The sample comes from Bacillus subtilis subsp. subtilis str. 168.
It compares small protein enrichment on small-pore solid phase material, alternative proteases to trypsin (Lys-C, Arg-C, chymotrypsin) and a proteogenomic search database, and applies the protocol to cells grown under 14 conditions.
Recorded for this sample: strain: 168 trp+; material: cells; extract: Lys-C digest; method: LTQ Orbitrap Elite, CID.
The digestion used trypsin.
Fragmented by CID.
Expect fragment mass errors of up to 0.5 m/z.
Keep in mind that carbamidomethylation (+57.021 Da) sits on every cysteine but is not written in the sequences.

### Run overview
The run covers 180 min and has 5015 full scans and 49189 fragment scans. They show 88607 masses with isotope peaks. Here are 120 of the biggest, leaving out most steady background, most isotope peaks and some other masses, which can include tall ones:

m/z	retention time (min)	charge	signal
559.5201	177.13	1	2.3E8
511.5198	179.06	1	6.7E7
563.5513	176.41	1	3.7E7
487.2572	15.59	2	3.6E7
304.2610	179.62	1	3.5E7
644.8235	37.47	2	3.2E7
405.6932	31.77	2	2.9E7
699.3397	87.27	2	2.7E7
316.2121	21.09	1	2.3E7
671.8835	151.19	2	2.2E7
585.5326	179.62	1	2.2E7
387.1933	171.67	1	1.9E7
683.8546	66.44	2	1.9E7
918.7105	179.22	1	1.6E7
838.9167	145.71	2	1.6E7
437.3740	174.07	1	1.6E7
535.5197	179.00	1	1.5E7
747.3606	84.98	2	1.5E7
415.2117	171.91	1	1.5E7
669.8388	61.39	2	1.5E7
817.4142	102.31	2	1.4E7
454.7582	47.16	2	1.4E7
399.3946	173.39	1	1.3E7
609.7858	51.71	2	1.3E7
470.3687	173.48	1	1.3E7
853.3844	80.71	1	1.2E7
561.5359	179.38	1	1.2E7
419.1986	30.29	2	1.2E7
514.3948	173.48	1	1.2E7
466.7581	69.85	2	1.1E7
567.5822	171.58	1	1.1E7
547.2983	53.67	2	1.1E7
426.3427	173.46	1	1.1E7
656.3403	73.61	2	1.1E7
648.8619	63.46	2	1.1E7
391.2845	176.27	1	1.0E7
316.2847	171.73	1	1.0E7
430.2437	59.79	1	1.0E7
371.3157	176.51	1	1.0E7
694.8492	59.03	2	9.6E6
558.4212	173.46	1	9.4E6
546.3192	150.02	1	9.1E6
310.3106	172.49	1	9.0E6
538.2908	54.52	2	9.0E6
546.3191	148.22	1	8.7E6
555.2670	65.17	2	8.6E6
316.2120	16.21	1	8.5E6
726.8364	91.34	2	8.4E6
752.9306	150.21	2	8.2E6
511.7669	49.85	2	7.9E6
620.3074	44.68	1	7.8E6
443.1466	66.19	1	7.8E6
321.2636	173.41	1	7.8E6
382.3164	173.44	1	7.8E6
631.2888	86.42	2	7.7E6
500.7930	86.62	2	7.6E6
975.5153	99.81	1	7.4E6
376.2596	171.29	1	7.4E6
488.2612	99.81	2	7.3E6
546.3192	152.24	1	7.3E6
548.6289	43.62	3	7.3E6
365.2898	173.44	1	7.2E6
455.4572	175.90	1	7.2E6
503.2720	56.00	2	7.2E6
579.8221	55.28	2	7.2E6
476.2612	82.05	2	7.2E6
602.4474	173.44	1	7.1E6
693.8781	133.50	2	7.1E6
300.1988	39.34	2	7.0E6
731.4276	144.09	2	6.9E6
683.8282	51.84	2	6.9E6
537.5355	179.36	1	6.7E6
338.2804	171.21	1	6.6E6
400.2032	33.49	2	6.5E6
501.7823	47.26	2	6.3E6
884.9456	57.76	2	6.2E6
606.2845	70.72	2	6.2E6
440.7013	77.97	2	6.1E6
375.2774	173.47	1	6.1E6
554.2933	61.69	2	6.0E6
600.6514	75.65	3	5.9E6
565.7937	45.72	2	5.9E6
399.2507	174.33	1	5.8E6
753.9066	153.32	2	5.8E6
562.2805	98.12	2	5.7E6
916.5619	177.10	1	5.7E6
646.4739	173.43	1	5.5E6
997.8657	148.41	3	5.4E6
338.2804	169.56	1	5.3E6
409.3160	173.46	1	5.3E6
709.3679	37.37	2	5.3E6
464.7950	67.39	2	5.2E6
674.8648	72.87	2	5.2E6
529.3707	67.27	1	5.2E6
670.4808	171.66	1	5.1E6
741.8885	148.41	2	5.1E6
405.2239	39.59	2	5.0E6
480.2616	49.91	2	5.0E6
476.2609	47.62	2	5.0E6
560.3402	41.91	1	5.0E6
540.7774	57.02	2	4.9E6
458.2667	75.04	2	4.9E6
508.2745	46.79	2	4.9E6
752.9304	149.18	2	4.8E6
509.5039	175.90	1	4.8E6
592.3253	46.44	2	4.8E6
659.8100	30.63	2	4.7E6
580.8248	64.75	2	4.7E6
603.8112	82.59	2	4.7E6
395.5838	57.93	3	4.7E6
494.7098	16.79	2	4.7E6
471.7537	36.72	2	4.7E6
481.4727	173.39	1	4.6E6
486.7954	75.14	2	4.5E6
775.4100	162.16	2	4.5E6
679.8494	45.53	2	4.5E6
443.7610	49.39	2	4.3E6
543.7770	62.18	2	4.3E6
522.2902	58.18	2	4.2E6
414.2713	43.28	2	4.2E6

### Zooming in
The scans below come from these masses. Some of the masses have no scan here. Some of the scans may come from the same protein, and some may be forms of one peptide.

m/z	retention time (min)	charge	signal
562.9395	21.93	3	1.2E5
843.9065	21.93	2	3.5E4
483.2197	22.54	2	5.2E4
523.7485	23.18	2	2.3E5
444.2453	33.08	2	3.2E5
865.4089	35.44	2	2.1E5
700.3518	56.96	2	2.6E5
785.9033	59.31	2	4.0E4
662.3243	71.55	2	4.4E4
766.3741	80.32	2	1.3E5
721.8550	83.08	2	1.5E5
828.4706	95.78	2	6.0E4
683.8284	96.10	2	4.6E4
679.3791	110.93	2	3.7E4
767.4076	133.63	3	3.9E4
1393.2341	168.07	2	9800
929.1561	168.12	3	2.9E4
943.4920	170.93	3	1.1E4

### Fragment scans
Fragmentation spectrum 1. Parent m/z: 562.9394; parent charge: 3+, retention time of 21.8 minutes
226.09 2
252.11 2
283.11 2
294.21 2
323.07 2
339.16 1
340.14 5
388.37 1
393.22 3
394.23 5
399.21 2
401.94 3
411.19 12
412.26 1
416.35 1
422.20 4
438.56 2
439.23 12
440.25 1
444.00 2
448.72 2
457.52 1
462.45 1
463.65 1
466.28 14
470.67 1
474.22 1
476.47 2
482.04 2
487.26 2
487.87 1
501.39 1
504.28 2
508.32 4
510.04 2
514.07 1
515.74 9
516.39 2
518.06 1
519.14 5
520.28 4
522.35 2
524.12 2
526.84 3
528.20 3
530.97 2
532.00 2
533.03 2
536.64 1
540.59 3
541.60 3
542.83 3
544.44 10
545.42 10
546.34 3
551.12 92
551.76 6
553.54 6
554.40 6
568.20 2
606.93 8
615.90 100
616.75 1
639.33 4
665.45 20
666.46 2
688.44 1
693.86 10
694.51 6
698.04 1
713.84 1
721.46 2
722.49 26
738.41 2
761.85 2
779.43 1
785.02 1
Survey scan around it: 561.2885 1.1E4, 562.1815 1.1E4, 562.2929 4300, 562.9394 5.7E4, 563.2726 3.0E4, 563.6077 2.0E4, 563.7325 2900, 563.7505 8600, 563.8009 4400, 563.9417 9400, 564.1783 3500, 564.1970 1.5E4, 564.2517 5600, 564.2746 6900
Ion assignments:
466.28	y7++
515.74	y8++ +V
551.12	y9++ +A
615.90	y10++ +E
411.19	y10+++
665.45	y11++ +V
693.86	y12++ +G
722.49	y13++ +G
226.09	b2-H2O
283.11	b3-H2O
340.14	b4-H2O
439.23	b5-H2O
440.25	b5-H2O isotope
Candidate: ENGGVEAVEQRNEQK
P(correct): 99%
Source protein: Phosphoserine aminotransferase (serC, P80862)

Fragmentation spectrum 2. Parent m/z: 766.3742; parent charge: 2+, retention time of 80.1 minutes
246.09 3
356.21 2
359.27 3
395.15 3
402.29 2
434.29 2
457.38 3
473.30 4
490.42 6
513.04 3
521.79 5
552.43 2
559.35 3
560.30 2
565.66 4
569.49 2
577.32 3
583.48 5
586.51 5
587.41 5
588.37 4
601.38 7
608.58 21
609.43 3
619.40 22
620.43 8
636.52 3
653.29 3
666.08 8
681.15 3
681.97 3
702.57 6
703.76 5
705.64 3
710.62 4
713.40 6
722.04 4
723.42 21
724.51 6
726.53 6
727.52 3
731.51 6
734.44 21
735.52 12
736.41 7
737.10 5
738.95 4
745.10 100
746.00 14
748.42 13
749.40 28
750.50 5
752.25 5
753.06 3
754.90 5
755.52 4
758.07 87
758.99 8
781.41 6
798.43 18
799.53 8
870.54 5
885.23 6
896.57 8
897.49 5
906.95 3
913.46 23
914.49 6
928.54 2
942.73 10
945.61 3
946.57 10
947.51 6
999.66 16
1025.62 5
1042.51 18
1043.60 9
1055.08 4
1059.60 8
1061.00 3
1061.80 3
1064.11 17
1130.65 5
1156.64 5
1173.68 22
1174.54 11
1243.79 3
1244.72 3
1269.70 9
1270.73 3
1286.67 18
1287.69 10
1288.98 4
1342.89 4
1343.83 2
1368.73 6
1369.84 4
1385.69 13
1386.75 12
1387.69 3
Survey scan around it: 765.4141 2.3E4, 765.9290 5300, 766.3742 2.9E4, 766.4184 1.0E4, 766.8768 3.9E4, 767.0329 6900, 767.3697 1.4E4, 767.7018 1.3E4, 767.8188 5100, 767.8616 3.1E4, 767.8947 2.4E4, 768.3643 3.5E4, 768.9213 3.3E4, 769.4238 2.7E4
Ion assignments:
359.27	y3 +LVK
490.42	y4 +M
619.40	y5 +E
734.44	y6 +D
946.57	y8 +PD
1059.60	y9 +I
608.58	y10++ +R
798.43	b7
913.46	b8 +D
1042.51	b9 +E
1173.68	b10 +M
1286.67	b11 +L
1385.69	b12 +V
601.38	y5-H2O
928.54	y8-H2O
781.41	b7-NH3
1368.73	b12-NH3
620.43	y5 isotope
735.52	y6 isotope
799.53	b7 isotope
914.49	b8 isotope
947.51	y8 isotope
1043.60	b9 isotope
1174.54	b10 isotope
1287.69	b11 isotope
1369.84	b12-NH3 isotope
1386.75	b12 isotope
Candidate: [Carbamyl]-GTDRIPDDEMLVK
P(correct): 85%
Source protein: Flagellar motor switch phosphatase FliY (fliY, P24073)

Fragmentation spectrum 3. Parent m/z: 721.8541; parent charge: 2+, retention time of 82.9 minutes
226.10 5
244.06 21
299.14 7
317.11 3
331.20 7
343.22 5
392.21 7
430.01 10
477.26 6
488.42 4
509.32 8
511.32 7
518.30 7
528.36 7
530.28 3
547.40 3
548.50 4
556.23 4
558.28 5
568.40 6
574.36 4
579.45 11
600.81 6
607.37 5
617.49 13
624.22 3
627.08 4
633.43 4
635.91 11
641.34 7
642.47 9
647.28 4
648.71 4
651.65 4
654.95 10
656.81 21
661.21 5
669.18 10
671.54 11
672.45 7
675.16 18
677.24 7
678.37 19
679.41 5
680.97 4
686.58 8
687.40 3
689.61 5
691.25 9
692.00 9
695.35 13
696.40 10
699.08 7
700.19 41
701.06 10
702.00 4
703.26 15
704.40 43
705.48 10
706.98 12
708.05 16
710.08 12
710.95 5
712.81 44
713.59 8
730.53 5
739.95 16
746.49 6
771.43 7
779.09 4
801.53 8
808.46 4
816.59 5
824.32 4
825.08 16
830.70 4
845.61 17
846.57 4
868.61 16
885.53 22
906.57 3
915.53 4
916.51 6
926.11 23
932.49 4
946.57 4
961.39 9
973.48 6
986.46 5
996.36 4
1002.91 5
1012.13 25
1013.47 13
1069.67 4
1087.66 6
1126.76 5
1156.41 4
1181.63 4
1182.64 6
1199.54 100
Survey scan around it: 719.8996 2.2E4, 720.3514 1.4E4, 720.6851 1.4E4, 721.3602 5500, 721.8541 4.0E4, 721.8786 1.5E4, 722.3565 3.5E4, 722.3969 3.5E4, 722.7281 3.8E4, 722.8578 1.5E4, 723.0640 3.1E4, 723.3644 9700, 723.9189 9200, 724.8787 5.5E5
Ion assignments:
244.06	y2 +PK
343.22	y3 +V
528.36	y5 +AN
642.47	y6 +N
771.43	y7 +E
885.53	y8 +N
1013.47	y9 +Q
656.81	y11++ +WL
317.11	b2 +[Carbamyl]-SW
430.01	b3 +L
558.28	b4 +Q
801.53	b6 +NE
915.53	b7 +N
986.46	b8 +A
1199.54	b10 +NV
226.10	y2-H2O
511.32	y5-NH3
299.14	b2-H2O
1181.63	b10-H2O
530.28	a4
712.81	prec-H2O++
Candidate: [Carbamyl]-SWLQNENANVPK
P(correct): 85%
Source protein: Phosphoserine aminotransferase (serC, P80862)

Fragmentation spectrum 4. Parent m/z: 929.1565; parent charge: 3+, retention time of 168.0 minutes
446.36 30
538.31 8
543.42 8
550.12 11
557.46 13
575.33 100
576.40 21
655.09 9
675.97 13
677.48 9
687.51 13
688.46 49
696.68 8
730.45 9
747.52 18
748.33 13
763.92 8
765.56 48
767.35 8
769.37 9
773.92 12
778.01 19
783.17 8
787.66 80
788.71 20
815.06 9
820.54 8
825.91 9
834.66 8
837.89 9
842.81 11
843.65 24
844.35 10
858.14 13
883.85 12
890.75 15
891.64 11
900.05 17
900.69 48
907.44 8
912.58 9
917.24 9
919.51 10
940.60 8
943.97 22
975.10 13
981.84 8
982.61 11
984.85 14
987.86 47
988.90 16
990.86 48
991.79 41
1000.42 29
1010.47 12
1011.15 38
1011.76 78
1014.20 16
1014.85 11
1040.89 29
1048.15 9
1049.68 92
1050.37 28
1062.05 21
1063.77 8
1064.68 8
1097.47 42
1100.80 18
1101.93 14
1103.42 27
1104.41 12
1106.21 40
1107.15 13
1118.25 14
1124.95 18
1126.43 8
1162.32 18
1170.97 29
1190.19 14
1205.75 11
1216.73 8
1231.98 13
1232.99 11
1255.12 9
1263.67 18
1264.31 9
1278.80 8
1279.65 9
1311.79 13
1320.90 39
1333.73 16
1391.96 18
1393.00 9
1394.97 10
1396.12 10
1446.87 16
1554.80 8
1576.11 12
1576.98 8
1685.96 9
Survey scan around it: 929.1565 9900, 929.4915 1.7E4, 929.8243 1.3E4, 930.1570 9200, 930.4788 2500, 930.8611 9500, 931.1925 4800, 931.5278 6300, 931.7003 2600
Ion assignments:
446.36	y3 +WLK
575.33	y4 +E
688.46	y5 +L
787.66	y6 +V
900.69	y7 +L
987.86	y8 +S
1100.80	y9 +L
1231.98	y10 +M
1394.97	y11 +Y
1011.15	y17++
1062.05	y18++ +T
765.56	b7
1278.80	b12
1391.96	b13 +I
696.68	b13++
1554.80	b14 +Y
778.01	b14++
1685.96	b15 +M
843.65	b15++
900.05	b16++ +L
1000.42	b18++ +SL
1049.68	b19++ +V
1106.21	b20++ +L
1170.97	b21++ +E
1263.67	b22++ +W
557.46	y4-H2O
747.52	b7-H2O
1097.47	b20-H2O++
576.40	y4 isotope
788.71	y6 isotope
988.90	y8 isotope
1101.93	y9 isotope
1232.99	y10 isotope
1393.00	b13 isotope
1396.12	y11 isotope
Candidate: ADSLYNTPPTFAIYMLSLVLEWLK
P(correct): 99%
Source protein: Phosphoserine aminotransferase (serC, P80862)

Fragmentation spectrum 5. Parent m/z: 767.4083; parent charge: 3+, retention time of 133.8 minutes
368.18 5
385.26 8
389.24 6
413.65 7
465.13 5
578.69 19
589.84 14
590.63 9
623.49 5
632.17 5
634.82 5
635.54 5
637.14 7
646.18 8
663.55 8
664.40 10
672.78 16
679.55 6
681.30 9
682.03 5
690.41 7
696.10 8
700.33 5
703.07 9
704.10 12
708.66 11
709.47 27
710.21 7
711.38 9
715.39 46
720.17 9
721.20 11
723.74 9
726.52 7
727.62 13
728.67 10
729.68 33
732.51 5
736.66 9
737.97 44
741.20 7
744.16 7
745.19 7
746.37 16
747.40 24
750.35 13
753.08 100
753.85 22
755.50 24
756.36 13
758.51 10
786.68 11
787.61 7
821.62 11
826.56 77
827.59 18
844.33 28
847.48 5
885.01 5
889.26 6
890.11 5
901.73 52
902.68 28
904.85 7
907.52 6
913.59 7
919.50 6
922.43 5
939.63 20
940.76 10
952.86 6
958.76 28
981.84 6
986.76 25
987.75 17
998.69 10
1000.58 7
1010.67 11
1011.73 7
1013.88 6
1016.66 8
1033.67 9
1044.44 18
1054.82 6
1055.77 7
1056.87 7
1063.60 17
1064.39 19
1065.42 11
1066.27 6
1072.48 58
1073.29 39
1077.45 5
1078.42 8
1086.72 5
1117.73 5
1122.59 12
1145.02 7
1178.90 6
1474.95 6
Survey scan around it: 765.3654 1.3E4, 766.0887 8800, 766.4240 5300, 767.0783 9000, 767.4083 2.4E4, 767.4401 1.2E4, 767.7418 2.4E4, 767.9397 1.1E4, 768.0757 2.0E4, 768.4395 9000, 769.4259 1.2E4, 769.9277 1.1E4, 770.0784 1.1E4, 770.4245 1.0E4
Ion assignments:
729.68	y6
826.56	y7 +P
939.63	y8 +L
1010.67	y9 +A
1178.90	y11 +PA
589.84	y11++
1122.59	b10
681.30	b13++ +PAA
1474.95	b14 +L
737.97	b14++
786.68	b15++ +P
907.52	b17++ +LE
715.39	b6-H2O
389.24	a3
711.38	y14++ or y6-H2O
827.59	y7 isotope
940.76	y8 isotope
1011.73	y9 isotope
Candidate: MERTTNFNAGPAALPLEVLQK
P(correct): 99%
Source protein: Phosphoserine aminotransferase (serC, P80862)

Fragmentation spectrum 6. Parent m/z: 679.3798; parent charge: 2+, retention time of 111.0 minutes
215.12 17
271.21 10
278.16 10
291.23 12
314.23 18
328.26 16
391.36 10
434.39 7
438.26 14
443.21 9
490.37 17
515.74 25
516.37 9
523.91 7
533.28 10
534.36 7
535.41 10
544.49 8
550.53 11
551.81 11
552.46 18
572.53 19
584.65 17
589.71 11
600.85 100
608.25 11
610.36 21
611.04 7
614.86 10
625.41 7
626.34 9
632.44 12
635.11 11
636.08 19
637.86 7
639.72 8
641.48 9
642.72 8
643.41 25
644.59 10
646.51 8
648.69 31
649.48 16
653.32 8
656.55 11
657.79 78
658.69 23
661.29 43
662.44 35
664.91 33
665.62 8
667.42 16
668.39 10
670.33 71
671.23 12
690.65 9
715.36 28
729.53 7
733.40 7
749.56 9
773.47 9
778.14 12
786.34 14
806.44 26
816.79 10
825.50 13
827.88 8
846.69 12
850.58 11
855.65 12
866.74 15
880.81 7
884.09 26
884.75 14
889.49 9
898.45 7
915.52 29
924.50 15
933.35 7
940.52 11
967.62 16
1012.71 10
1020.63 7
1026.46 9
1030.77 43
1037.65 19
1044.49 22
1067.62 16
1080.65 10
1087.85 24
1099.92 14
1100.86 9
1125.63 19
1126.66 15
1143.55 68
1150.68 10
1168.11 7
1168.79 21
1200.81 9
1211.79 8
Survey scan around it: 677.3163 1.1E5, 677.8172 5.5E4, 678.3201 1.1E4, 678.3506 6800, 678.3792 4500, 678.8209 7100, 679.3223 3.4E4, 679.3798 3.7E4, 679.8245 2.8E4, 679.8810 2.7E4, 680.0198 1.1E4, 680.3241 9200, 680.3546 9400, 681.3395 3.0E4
Ion assignments:
278.16	y2 +MK
391.36	y3 +I
490.37	y4 +V
846.69	y8
933.35	y9 +S
1030.77	y10 +P
544.49	y11++ +G
1200.81	y12 +L
600.85	y12++
271.21	b2 +[Carbamyl]-NL
328.26	b3 +G
967.62	b10
1080.65	b11 +I
1211.79	b12 +M
670.33	prec-H2O++
Candidate: [Carbamyl]-NLGPSGVTVVIMK
P(correct): 85%
Source protein: Phosphoserine aminotransferase (serC, P80862)

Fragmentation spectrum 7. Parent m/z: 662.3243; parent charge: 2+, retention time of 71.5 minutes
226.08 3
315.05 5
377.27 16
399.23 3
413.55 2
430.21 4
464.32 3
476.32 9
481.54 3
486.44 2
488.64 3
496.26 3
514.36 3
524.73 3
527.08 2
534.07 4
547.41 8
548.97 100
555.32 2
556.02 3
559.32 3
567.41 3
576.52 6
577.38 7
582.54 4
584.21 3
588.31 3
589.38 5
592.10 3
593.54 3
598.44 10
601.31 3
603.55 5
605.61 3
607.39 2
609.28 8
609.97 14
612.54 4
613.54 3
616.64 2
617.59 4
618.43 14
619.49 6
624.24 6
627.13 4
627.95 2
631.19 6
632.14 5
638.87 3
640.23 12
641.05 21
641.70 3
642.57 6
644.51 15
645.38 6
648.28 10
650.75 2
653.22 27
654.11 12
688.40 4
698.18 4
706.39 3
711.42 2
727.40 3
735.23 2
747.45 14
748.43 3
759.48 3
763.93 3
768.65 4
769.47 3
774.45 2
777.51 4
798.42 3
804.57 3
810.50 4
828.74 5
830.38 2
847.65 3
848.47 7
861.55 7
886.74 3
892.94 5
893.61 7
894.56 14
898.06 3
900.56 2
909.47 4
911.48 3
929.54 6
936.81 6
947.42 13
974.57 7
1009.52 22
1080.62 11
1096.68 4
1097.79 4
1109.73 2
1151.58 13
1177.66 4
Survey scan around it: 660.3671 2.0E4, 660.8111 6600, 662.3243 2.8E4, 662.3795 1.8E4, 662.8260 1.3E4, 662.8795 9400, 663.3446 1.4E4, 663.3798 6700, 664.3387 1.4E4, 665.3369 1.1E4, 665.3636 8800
Ion assignments:
377.27	y3 +TEK
476.32	y4 +V
547.41	y5 +A
618.43	y6 +A
747.45	y7 +E
894.56	y8 +F
1009.52	y9 +D
1080.62	y10 +A
1151.58	y11 +A
430.21	b5
577.38	b6 +F
706.39	b7 +E
848.47	b9 +AA
947.42	b10 +V
1177.66	b12 +TE
559.32	b6-H2O
688.40	b7-H2O
759.48	b8-H2O
929.54	b10-H2O
653.22	prec-H2O++
619.49	y6 isotope
748.43	y7 isotope
Candidate: ATAADFEAAVTEK
P(correct): 99%
Source protein: Putative aminotransferase YugH (yugH, Q795M6)

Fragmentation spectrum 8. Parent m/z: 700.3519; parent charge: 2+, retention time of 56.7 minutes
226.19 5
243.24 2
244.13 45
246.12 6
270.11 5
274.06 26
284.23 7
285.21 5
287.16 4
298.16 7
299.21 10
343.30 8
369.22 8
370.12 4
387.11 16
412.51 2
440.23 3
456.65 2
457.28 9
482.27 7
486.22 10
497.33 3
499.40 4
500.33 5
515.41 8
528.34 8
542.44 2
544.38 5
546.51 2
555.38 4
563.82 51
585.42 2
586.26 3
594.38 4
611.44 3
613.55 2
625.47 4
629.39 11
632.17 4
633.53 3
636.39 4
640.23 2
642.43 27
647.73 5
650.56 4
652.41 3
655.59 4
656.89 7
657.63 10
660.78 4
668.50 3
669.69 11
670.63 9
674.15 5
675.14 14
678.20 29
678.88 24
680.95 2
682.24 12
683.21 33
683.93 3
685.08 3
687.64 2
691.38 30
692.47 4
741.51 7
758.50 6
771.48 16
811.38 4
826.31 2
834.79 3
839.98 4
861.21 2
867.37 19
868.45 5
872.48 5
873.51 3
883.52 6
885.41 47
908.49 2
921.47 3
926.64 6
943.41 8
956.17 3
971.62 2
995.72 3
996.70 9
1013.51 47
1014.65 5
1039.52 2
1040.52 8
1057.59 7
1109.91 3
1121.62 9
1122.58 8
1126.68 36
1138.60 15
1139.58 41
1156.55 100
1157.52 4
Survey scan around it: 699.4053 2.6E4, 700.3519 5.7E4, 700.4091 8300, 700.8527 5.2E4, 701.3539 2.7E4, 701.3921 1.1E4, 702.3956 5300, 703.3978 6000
Compared with scan 3, the neutral mass is about 43.00 Da lighter. The peaks in common include that scan's y2, y3, y5, y6, y7, y8 and y9. Moved by the same mass: scan 3's b2 to 274.06, b3 to 387.11, b4 to 515.41, b6 to 758.50, b7 to 872.48.
Ion assignments:
244.13	y2 +PK
343.30	y3 +V
457.28	y4 +N
528.34	y5 +A
642.43	y6 +N
771.48	y7 +E
885.41	y8 +N
1013.51	y9 +Q
1126.68	y10 +L
563.82	y10++
274.06	b2 +SW
387.11	b3 +L
515.41	b4 +Q
629.39	b5 +N
758.50	b6 +E
872.48	b7 +N
943.41	b8 +A
1057.59	b9 +N
1156.55	b10 +V
226.19	y2-H2O
440.23	y4-NH3
867.37	y8-H2O
369.22	b3-H2O
497.33	b4-H2O
611.44	b5-H2O
1039.52	b9-H2O
1040.52	b9-NH3
1138.60	b10-H2O
1139.58	b10-NH3
246.12	a2
691.38	prec-H2O++
873.51	b7 isotope
1014.65	y9 isotope
1157.52	b10 isotope
Candidate: SWLQNENANVPK
P(correct): 99%
Source protein: Phosphoserine aminotransferase (serC, P80862)

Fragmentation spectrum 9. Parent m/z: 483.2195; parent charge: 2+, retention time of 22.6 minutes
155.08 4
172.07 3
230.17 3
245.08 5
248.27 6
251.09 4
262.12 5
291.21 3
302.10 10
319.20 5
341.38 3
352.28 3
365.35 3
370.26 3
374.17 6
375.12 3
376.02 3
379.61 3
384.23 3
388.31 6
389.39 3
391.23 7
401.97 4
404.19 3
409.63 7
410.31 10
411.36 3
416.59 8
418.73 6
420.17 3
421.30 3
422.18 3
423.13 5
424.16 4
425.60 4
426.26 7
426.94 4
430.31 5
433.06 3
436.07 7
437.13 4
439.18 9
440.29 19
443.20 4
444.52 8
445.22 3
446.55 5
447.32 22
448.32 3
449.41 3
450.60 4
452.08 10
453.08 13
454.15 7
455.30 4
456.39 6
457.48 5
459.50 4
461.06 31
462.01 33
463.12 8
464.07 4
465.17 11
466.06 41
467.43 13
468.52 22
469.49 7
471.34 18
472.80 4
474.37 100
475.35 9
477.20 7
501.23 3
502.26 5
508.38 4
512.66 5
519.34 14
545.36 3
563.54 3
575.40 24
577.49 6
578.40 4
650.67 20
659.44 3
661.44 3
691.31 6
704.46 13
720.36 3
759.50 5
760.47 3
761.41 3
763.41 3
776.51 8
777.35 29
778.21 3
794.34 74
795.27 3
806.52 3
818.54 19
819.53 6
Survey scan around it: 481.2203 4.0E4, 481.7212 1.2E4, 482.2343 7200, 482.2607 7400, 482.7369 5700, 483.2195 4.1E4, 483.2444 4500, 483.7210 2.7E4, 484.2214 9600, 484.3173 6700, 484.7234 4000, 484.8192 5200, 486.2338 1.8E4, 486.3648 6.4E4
Ion assignments:
262.12	y2 +NE
391.23	y3 +E
519.34	y4 +Q
794.34	y6 +FQ
319.20	b2 +[Carbamyl]-KF
447.32	b3 +Q
575.40	b4 +Q
704.46	b5 +E
818.54	b6 +N
374.17	y3-NH3
502.26	y4-NH3
776.51	y6-H2O
777.35	y6-NH3
302.10	b2-NH3
430.31	b3-NH3
474.37	prec-H2O++
448.32	b3 isotope
778.21	y6-NH3 isotope
795.27	y6 isotope
819.53	b6 isotope
Candidate: [Carbamyl]-KFQQENE
P(correct): 80%
Other contenders: K[Carbamyl]FQQENE 10%
Source protein: Phosphoserine aminotransferase (serC, P80862)

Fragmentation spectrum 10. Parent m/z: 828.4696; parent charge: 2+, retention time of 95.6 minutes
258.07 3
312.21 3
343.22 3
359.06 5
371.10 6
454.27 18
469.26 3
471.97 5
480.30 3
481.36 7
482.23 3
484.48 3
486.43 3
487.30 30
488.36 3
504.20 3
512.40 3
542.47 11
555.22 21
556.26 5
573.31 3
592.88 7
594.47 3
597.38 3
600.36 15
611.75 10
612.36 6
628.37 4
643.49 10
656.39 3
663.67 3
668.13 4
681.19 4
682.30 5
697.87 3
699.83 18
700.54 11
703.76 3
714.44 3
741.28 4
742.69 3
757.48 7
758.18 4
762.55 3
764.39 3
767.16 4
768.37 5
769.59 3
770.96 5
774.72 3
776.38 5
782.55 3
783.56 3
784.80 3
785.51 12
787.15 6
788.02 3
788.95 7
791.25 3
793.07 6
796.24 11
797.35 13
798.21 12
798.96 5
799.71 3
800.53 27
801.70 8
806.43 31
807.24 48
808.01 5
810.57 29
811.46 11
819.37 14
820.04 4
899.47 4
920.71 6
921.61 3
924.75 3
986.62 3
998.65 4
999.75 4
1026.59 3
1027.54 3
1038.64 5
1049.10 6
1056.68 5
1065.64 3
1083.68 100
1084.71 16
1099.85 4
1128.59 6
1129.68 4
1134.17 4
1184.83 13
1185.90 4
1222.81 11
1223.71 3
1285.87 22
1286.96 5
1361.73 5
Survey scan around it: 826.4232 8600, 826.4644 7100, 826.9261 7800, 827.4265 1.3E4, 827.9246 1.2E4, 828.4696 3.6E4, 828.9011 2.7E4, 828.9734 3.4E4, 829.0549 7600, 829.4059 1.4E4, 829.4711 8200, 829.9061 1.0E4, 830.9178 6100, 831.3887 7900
Ion assignments:
487.30	y4
600.36	y5 +I
800.53	y7 +TV
986.62	y9 +SV
1083.68	y10 +P
542.47	y10++
1184.83	y11 +T
1285.87	y12 +T
643.49	y12++
699.83	y13++ +I
258.07	b2 +[Carbamyl]-VD
573.31	b5 +ITT
1056.68	b10
782.55	y7-H2O
1065.64	y10-H2O
454.27	b4-H2O
555.22	b5-H2O
1038.64	b10-H2O
343.22	a3
819.37	prec-H2O++
488.36	y4 isotope
556.26	b5-H2O isotope
801.70	y7 isotope
1084.71	y10 isotope
1185.90	y11 isotope
1286.96	y12 isotope
Candidate: [Carbamyl]-VDITTPSVTVIPRSK
P(correct): 85%
Source protein: Flagellar motor switch phosphatase FliY (fliY, P24073)

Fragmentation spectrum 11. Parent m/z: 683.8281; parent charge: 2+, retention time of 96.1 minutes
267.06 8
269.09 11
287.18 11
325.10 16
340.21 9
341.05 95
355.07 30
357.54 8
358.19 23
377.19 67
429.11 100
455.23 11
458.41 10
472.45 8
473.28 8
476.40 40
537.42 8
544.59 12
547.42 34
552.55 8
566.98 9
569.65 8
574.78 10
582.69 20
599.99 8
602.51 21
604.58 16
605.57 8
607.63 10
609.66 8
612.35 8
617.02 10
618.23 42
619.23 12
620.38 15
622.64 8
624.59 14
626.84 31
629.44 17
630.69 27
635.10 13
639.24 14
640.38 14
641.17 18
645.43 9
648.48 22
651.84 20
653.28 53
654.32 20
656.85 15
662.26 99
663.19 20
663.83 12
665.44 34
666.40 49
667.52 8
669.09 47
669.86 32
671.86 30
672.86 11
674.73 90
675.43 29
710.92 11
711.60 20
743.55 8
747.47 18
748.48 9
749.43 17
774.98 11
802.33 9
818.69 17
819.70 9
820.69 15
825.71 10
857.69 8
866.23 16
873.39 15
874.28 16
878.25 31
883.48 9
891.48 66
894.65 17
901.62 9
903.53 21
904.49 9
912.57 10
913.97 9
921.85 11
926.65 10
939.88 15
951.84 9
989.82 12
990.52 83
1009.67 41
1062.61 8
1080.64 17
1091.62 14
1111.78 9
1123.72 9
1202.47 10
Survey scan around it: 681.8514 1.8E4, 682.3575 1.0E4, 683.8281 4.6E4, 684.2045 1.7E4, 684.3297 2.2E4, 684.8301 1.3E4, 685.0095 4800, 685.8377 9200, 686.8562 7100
Against scan 7, this peptide measures about 43.01 Da heavier. Recurring here: scan 7's y3, y4, y5, y6, y7, y8, y9 and y10. Shifted by that mass: that scan's b5 to 473.28, b6 to 620.38, b7 to 749.43, b9 to 891.48, b10 to 990.52.
Ion assignments:
377.19	y3 +TEK
476.40	y4 +V
547.42	y5 +A
618.23	y6 +A
747.47	y7 +E
894.65	y8 +F
1009.67	y9 +D
1080.64	y10 +A
626.84	y12++ +TA
287.18	b3 +[Carbamyl]-ATA
358.19	b4 +A
473.28	b5 +D
620.38	b6 +F
749.43	b7 +E
891.48	b9 +AA
990.52	b10 +V
1091.62	b11 +T
1062.61	y10-H2O
269.09	b3-H2O
340.21	b4-H2O
455.23	b5-H2O
802.33	b8-H2O
873.39	b9-H2O
674.73	prec-H2O++
619.23	y6 isotope
748.48	y7 isotope
Candidate: [Carbamyl]-ATAADFEAAVTEK
P(correct): 80%
Source protein: Putative aminotransferase YugH (yugH, Q795M6), if the peptide is right

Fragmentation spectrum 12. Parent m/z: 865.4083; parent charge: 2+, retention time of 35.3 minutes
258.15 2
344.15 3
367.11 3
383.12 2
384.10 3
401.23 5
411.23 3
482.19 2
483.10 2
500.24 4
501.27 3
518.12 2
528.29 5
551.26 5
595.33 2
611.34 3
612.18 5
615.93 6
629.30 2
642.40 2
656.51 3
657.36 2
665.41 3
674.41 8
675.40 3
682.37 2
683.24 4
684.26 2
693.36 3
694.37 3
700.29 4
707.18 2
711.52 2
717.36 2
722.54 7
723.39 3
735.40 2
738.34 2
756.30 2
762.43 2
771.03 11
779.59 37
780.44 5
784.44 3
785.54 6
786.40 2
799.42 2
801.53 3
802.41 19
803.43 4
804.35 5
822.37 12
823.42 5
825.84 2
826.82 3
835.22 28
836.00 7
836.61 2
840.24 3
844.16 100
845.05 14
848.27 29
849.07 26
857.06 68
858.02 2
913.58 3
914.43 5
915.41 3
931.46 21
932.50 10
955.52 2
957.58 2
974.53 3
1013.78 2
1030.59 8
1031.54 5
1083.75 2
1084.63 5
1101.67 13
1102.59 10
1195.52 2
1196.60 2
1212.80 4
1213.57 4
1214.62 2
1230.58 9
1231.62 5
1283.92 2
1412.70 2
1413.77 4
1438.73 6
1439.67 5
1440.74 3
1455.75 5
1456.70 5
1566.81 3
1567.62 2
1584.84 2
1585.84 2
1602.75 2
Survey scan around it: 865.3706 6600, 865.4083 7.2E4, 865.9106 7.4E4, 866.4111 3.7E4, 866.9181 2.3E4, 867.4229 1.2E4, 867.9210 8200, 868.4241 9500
Against scan 1, this peptide measures about 43.01 Da heavier. The peaks in common include that scan's y9++, y10++ and y11++.
Ion assignments:
674.41	y5
802.41	y6 +Q
931.46	y7 +E
1030.59	y8 +V
1101.67	y9 +A
551.26	y9++
1230.58	y10 +E
615.93	y10++
665.41	y11++ +V
779.59	y14++ +NGG
344.15	b3 +[Carbamyl]-ENG
401.23	b4 +G
629.30	b6 +VE
700.29	b7 +A
799.42	b8 +V
1455.75	b13
258.15	y2-NH3
784.44	y6-H2O
914.43	y7-NH3
1084.63	y9-NH3
383.12	b4-H2O
384.10	b4-NH3
482.19	b5-H2O
483.10	b5-NH3
611.34	b6-H2O
612.18	b6-NH3
682.37	b7-H2O
683.24	b7-NH3
1195.52	b11-NH3
1438.73	b13-NH3
675.40	y5 isotope
803.43	y6 isotope
915.41	y7-NH3 isotope
932.50	y7 isotope
1031.54	y8 isotope
1102.59	y9 isotope
1196.60	b11-NH3 isotope
1231.62	y10 isotope
1439.67	b13-NH3 isotope
Candidate: [Carbamyl]-ENGGVEAVEQRNEQK
P(correct): 85%
Source protein: Phosphoserine aminotransferase (serC, P80862)

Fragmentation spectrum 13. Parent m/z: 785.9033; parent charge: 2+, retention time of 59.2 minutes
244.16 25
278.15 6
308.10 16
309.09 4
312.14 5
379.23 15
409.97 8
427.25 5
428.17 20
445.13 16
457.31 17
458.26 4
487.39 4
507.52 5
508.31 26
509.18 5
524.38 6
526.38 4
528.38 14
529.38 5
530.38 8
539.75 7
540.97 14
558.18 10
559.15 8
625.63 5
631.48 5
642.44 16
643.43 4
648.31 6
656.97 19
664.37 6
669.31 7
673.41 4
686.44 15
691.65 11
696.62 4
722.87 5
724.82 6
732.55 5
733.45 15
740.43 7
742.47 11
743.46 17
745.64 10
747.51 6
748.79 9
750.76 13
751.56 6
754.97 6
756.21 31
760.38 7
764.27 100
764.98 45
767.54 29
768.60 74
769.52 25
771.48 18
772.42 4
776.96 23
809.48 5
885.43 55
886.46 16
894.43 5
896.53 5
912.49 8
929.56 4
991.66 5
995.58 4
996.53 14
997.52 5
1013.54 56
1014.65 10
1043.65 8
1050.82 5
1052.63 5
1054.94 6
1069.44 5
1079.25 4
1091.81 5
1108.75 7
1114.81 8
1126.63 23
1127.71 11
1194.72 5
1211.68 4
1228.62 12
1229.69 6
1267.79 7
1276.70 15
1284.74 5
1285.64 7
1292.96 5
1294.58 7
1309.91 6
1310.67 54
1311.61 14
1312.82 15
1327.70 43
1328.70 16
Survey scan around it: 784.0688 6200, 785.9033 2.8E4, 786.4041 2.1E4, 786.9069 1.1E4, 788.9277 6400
Against scan 3, the neutral mass is about 128.10 Da heavier. The peaks in common include that scan's y2, y5, y6, y7, y8, y9 and y11++. Shifted by that mass: scan 3's b2 to 445.13 (b3 here), b4 to 686.44 (b5 here), b6 to 929.56 (b7 here), b7 to 1043.65 (b8 here), b10 to 1327.70 (b11 here).
Ion assignments:
244.16	y2 +PK
457.31	y4 +NV
528.38	y5 +A
642.44	y6 +N
771.48	y7 +E
885.43	y8 +N
1013.54	y9 +Q
1126.63	y10 +L
1312.82	y11 +W
656.97	y11++
445.13	b3 +[Carbamyl]-KSW
686.44	b5 +LQ
929.56	b7 +NE
1043.65	b8 +N
1228.62	b10 +AN
1327.70	b11 +V
995.58	y9-H2O
996.53	y9-NH3
427.25	b3-H2O
428.17	b3-NH3
669.31	b5-NH3
912.49	b7-NH3
1211.68	b10-NH3
1310.67	b11-NH3
530.38	a4
776.96	prec-H2O++
458.26	y4 isotope
529.38	y5 isotope
643.43	y6 isotope
886.46	y8 isotope
997.52	y9-NH3 isotope
1014.65	y9 isotope
1127.71	y10 isotope
1229.69	b10 isotope
1311.61	b11-NH3 isotope
1328.70	b11 isotope
Candidate: [Carbamyl]-KSWLQNENANVPK
P(correct): 55%
Other contenders: K[Carbamyl]SWLQNENANVPK 30%
Source protein: Phosphoserine aminotransferase (serC, P80862)

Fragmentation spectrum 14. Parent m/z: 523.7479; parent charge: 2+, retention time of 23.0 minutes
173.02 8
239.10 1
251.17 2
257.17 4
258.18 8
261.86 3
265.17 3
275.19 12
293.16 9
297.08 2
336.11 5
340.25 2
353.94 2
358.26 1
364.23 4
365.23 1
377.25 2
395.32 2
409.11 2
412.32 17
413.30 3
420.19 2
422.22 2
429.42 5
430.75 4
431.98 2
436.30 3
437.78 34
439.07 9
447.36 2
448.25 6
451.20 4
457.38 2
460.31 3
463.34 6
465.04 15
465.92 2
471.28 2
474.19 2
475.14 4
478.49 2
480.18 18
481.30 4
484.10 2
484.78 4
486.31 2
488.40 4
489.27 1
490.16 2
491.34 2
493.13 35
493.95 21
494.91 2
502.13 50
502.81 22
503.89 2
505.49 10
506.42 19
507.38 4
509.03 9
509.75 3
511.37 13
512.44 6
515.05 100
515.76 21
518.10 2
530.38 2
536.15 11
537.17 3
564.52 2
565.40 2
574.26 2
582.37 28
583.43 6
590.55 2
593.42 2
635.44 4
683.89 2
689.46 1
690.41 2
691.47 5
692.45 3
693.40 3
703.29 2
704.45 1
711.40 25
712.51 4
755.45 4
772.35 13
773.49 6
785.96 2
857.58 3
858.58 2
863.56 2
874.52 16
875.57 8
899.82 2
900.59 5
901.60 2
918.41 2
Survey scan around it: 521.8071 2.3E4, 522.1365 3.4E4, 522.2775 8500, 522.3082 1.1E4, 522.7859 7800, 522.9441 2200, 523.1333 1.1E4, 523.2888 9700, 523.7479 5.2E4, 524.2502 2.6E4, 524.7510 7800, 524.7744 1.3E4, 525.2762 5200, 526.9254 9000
Ion assignments:
275.19	y2 +QK
412.32	y3 +H
511.37	y4 +V
582.37	y5 +A
711.40	y6 +E
874.52	y7 +Y
437.78	y7++
173.02	b1 +[Carbamyl]-E
336.11	b2 +Y
465.04	b3 +E
536.15	b4 +A
772.35	b6 +VH
257.17	y2-H2O
258.18	y2-NH3
395.32	y3-NH3
515.05	prec-H2O++
413.30	y3 isotope
465.92	b3 isotope
512.44	y4 isotope
537.17	b4 isotope
583.43	y5 isotope
712.51	y6 isotope
773.49	b6 isotope
875.57	y7 isotope
Candidate: [Carbamyl]-EYEAVHQK
P(correct): 90%
Source protein: Phosphoserine aminotransferase (serC, P80862)

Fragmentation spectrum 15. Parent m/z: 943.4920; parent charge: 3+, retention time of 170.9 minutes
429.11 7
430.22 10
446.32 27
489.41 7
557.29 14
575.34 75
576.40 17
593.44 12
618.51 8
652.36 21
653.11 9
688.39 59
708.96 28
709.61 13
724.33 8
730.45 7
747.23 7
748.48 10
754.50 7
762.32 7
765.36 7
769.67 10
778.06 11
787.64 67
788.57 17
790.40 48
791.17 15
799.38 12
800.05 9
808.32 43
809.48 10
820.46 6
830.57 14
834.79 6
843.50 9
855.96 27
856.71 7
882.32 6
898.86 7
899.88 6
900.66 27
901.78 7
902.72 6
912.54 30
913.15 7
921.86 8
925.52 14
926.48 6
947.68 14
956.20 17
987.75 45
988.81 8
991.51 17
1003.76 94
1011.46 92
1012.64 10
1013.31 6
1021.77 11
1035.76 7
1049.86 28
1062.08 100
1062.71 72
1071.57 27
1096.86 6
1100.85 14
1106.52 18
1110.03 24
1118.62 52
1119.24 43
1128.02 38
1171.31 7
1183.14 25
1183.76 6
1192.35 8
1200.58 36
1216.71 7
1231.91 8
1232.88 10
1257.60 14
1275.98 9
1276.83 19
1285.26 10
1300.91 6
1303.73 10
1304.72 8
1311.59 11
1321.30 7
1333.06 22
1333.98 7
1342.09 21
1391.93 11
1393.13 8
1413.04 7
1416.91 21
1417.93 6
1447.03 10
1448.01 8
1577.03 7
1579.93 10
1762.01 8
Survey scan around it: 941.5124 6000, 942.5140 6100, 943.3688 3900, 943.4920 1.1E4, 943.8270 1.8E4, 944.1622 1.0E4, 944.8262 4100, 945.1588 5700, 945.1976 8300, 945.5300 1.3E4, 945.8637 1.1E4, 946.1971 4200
Relative to scan 4, the neutral mass is about 43.01 Da heavier. Recurring here: scan 4's y4, y5, y6, y7, y8, y9, y10 and y17++. Shifted by that mass, divided by the ion's charge: that scan's b7 to 808.32, b14++ to 799.38, b18++ to 1021.77, b20++ to 1128.02, b21++ to 1192.35.
Ion assignments:
446.32	y3 +WLK
575.34	y4 +E
688.39	y5 +L
787.64	y6 +V
900.66	y7 +L
987.75	y8 +S
1100.85	y9 +L
1231.91	y10 +M
754.50	y12++ +IY
1011.46	y17++
1118.62	y19++ +NT
1200.58	y20++ +Y
430.22	b4
593.44	b5 +Y
808.32	b7 +NT
799.38	b14++
1021.77	b18++
1128.02	b20++ +VL
1192.35	b21++ +E
1285.26	b22++ +W
1342.09	b23++ +L
557.29	y4-H2O
1303.73	b12-H2O
652.36	b12-H2O++
708.96	b13-H2O++
855.96	b15-H2O++
912.54	b16-H2O++
956.20	b17-H2O++
1183.14	b21-H2O++
1062.08	y18++ or b19-H2O++
576.40	y4 isotope
788.57	y6 isotope
809.48	b7 isotope
901.78	y7 isotope
988.81	y8 isotope
1304.72	b12-H2O isotope
Candidate: [Carbamyl]-ADSLYNTPPTFAIYMLSLVLEWLK
P(correct): 75%
Source protein: Phosphoserine aminotransferase (serC, P80862), if the peptide is right

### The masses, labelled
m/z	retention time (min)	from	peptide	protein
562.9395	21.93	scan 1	ENGGVEAVEQRNEQK	serC
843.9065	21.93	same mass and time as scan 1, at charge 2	ENGGVEAVEQRNEQK	serC
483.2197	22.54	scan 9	[Carbamyl]-KFQQENE (site uncertain)	serC
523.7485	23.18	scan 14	[Carbamyl]-EYEAVHQK	serC
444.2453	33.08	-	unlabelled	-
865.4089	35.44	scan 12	[Carbamyl]-ENGGVEAVEQRNEQK	serC
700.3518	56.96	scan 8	SWLQNENANVPK	serC
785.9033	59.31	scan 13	[Carbamyl]-KSWLQNENANVPK (site uncertain)	serC
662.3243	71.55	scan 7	ATAADFEAAVTEK	yugH
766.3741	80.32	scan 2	[Carbamyl]-GTDRIPDDEMLVK	fliY
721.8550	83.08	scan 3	[Carbamyl]-SWLQNENANVPK	serC
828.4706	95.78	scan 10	[Carbamyl]-VDITTPSVTVIPRSK	fliY
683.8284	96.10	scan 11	[Carbamyl]-ATAADFEAAVTEK (uncertain)	yugH, if the peptide is right
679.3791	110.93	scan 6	[Carbamyl]-NLGPSGVTVVIMK	serC
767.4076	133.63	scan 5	MERTTNFNAGPAALPLEVLQK	serC
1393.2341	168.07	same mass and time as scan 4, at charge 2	ADSLYNTPPTFAIYMLSLVLEWLK	serC
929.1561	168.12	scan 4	ADSLYNTPPTFAIYMLSLVLEWLK	serC
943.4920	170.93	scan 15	[Carbamyl]-ADSLYNTPPTFAIYMLSLVLEWLK (uncertain)	serC, if the peptide is right

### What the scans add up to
- Scans 1, 3, 4, 5, 6, 8, 9, 12, 13 and 14: 8 peptides of Phosphoserine aminotransferase (serC, P80862). These scans cover residues 1-21, 45-52, 195-220, 230-268 and 353-359 of its 359 residues. Scan 15 may belong here too.
- Scans 2 and 10: 2 peptides of Flagellar motor switch phosphatase FliY (fliY, P24073). These scans cover residues 64-78 and 178-190 of its 378 residues.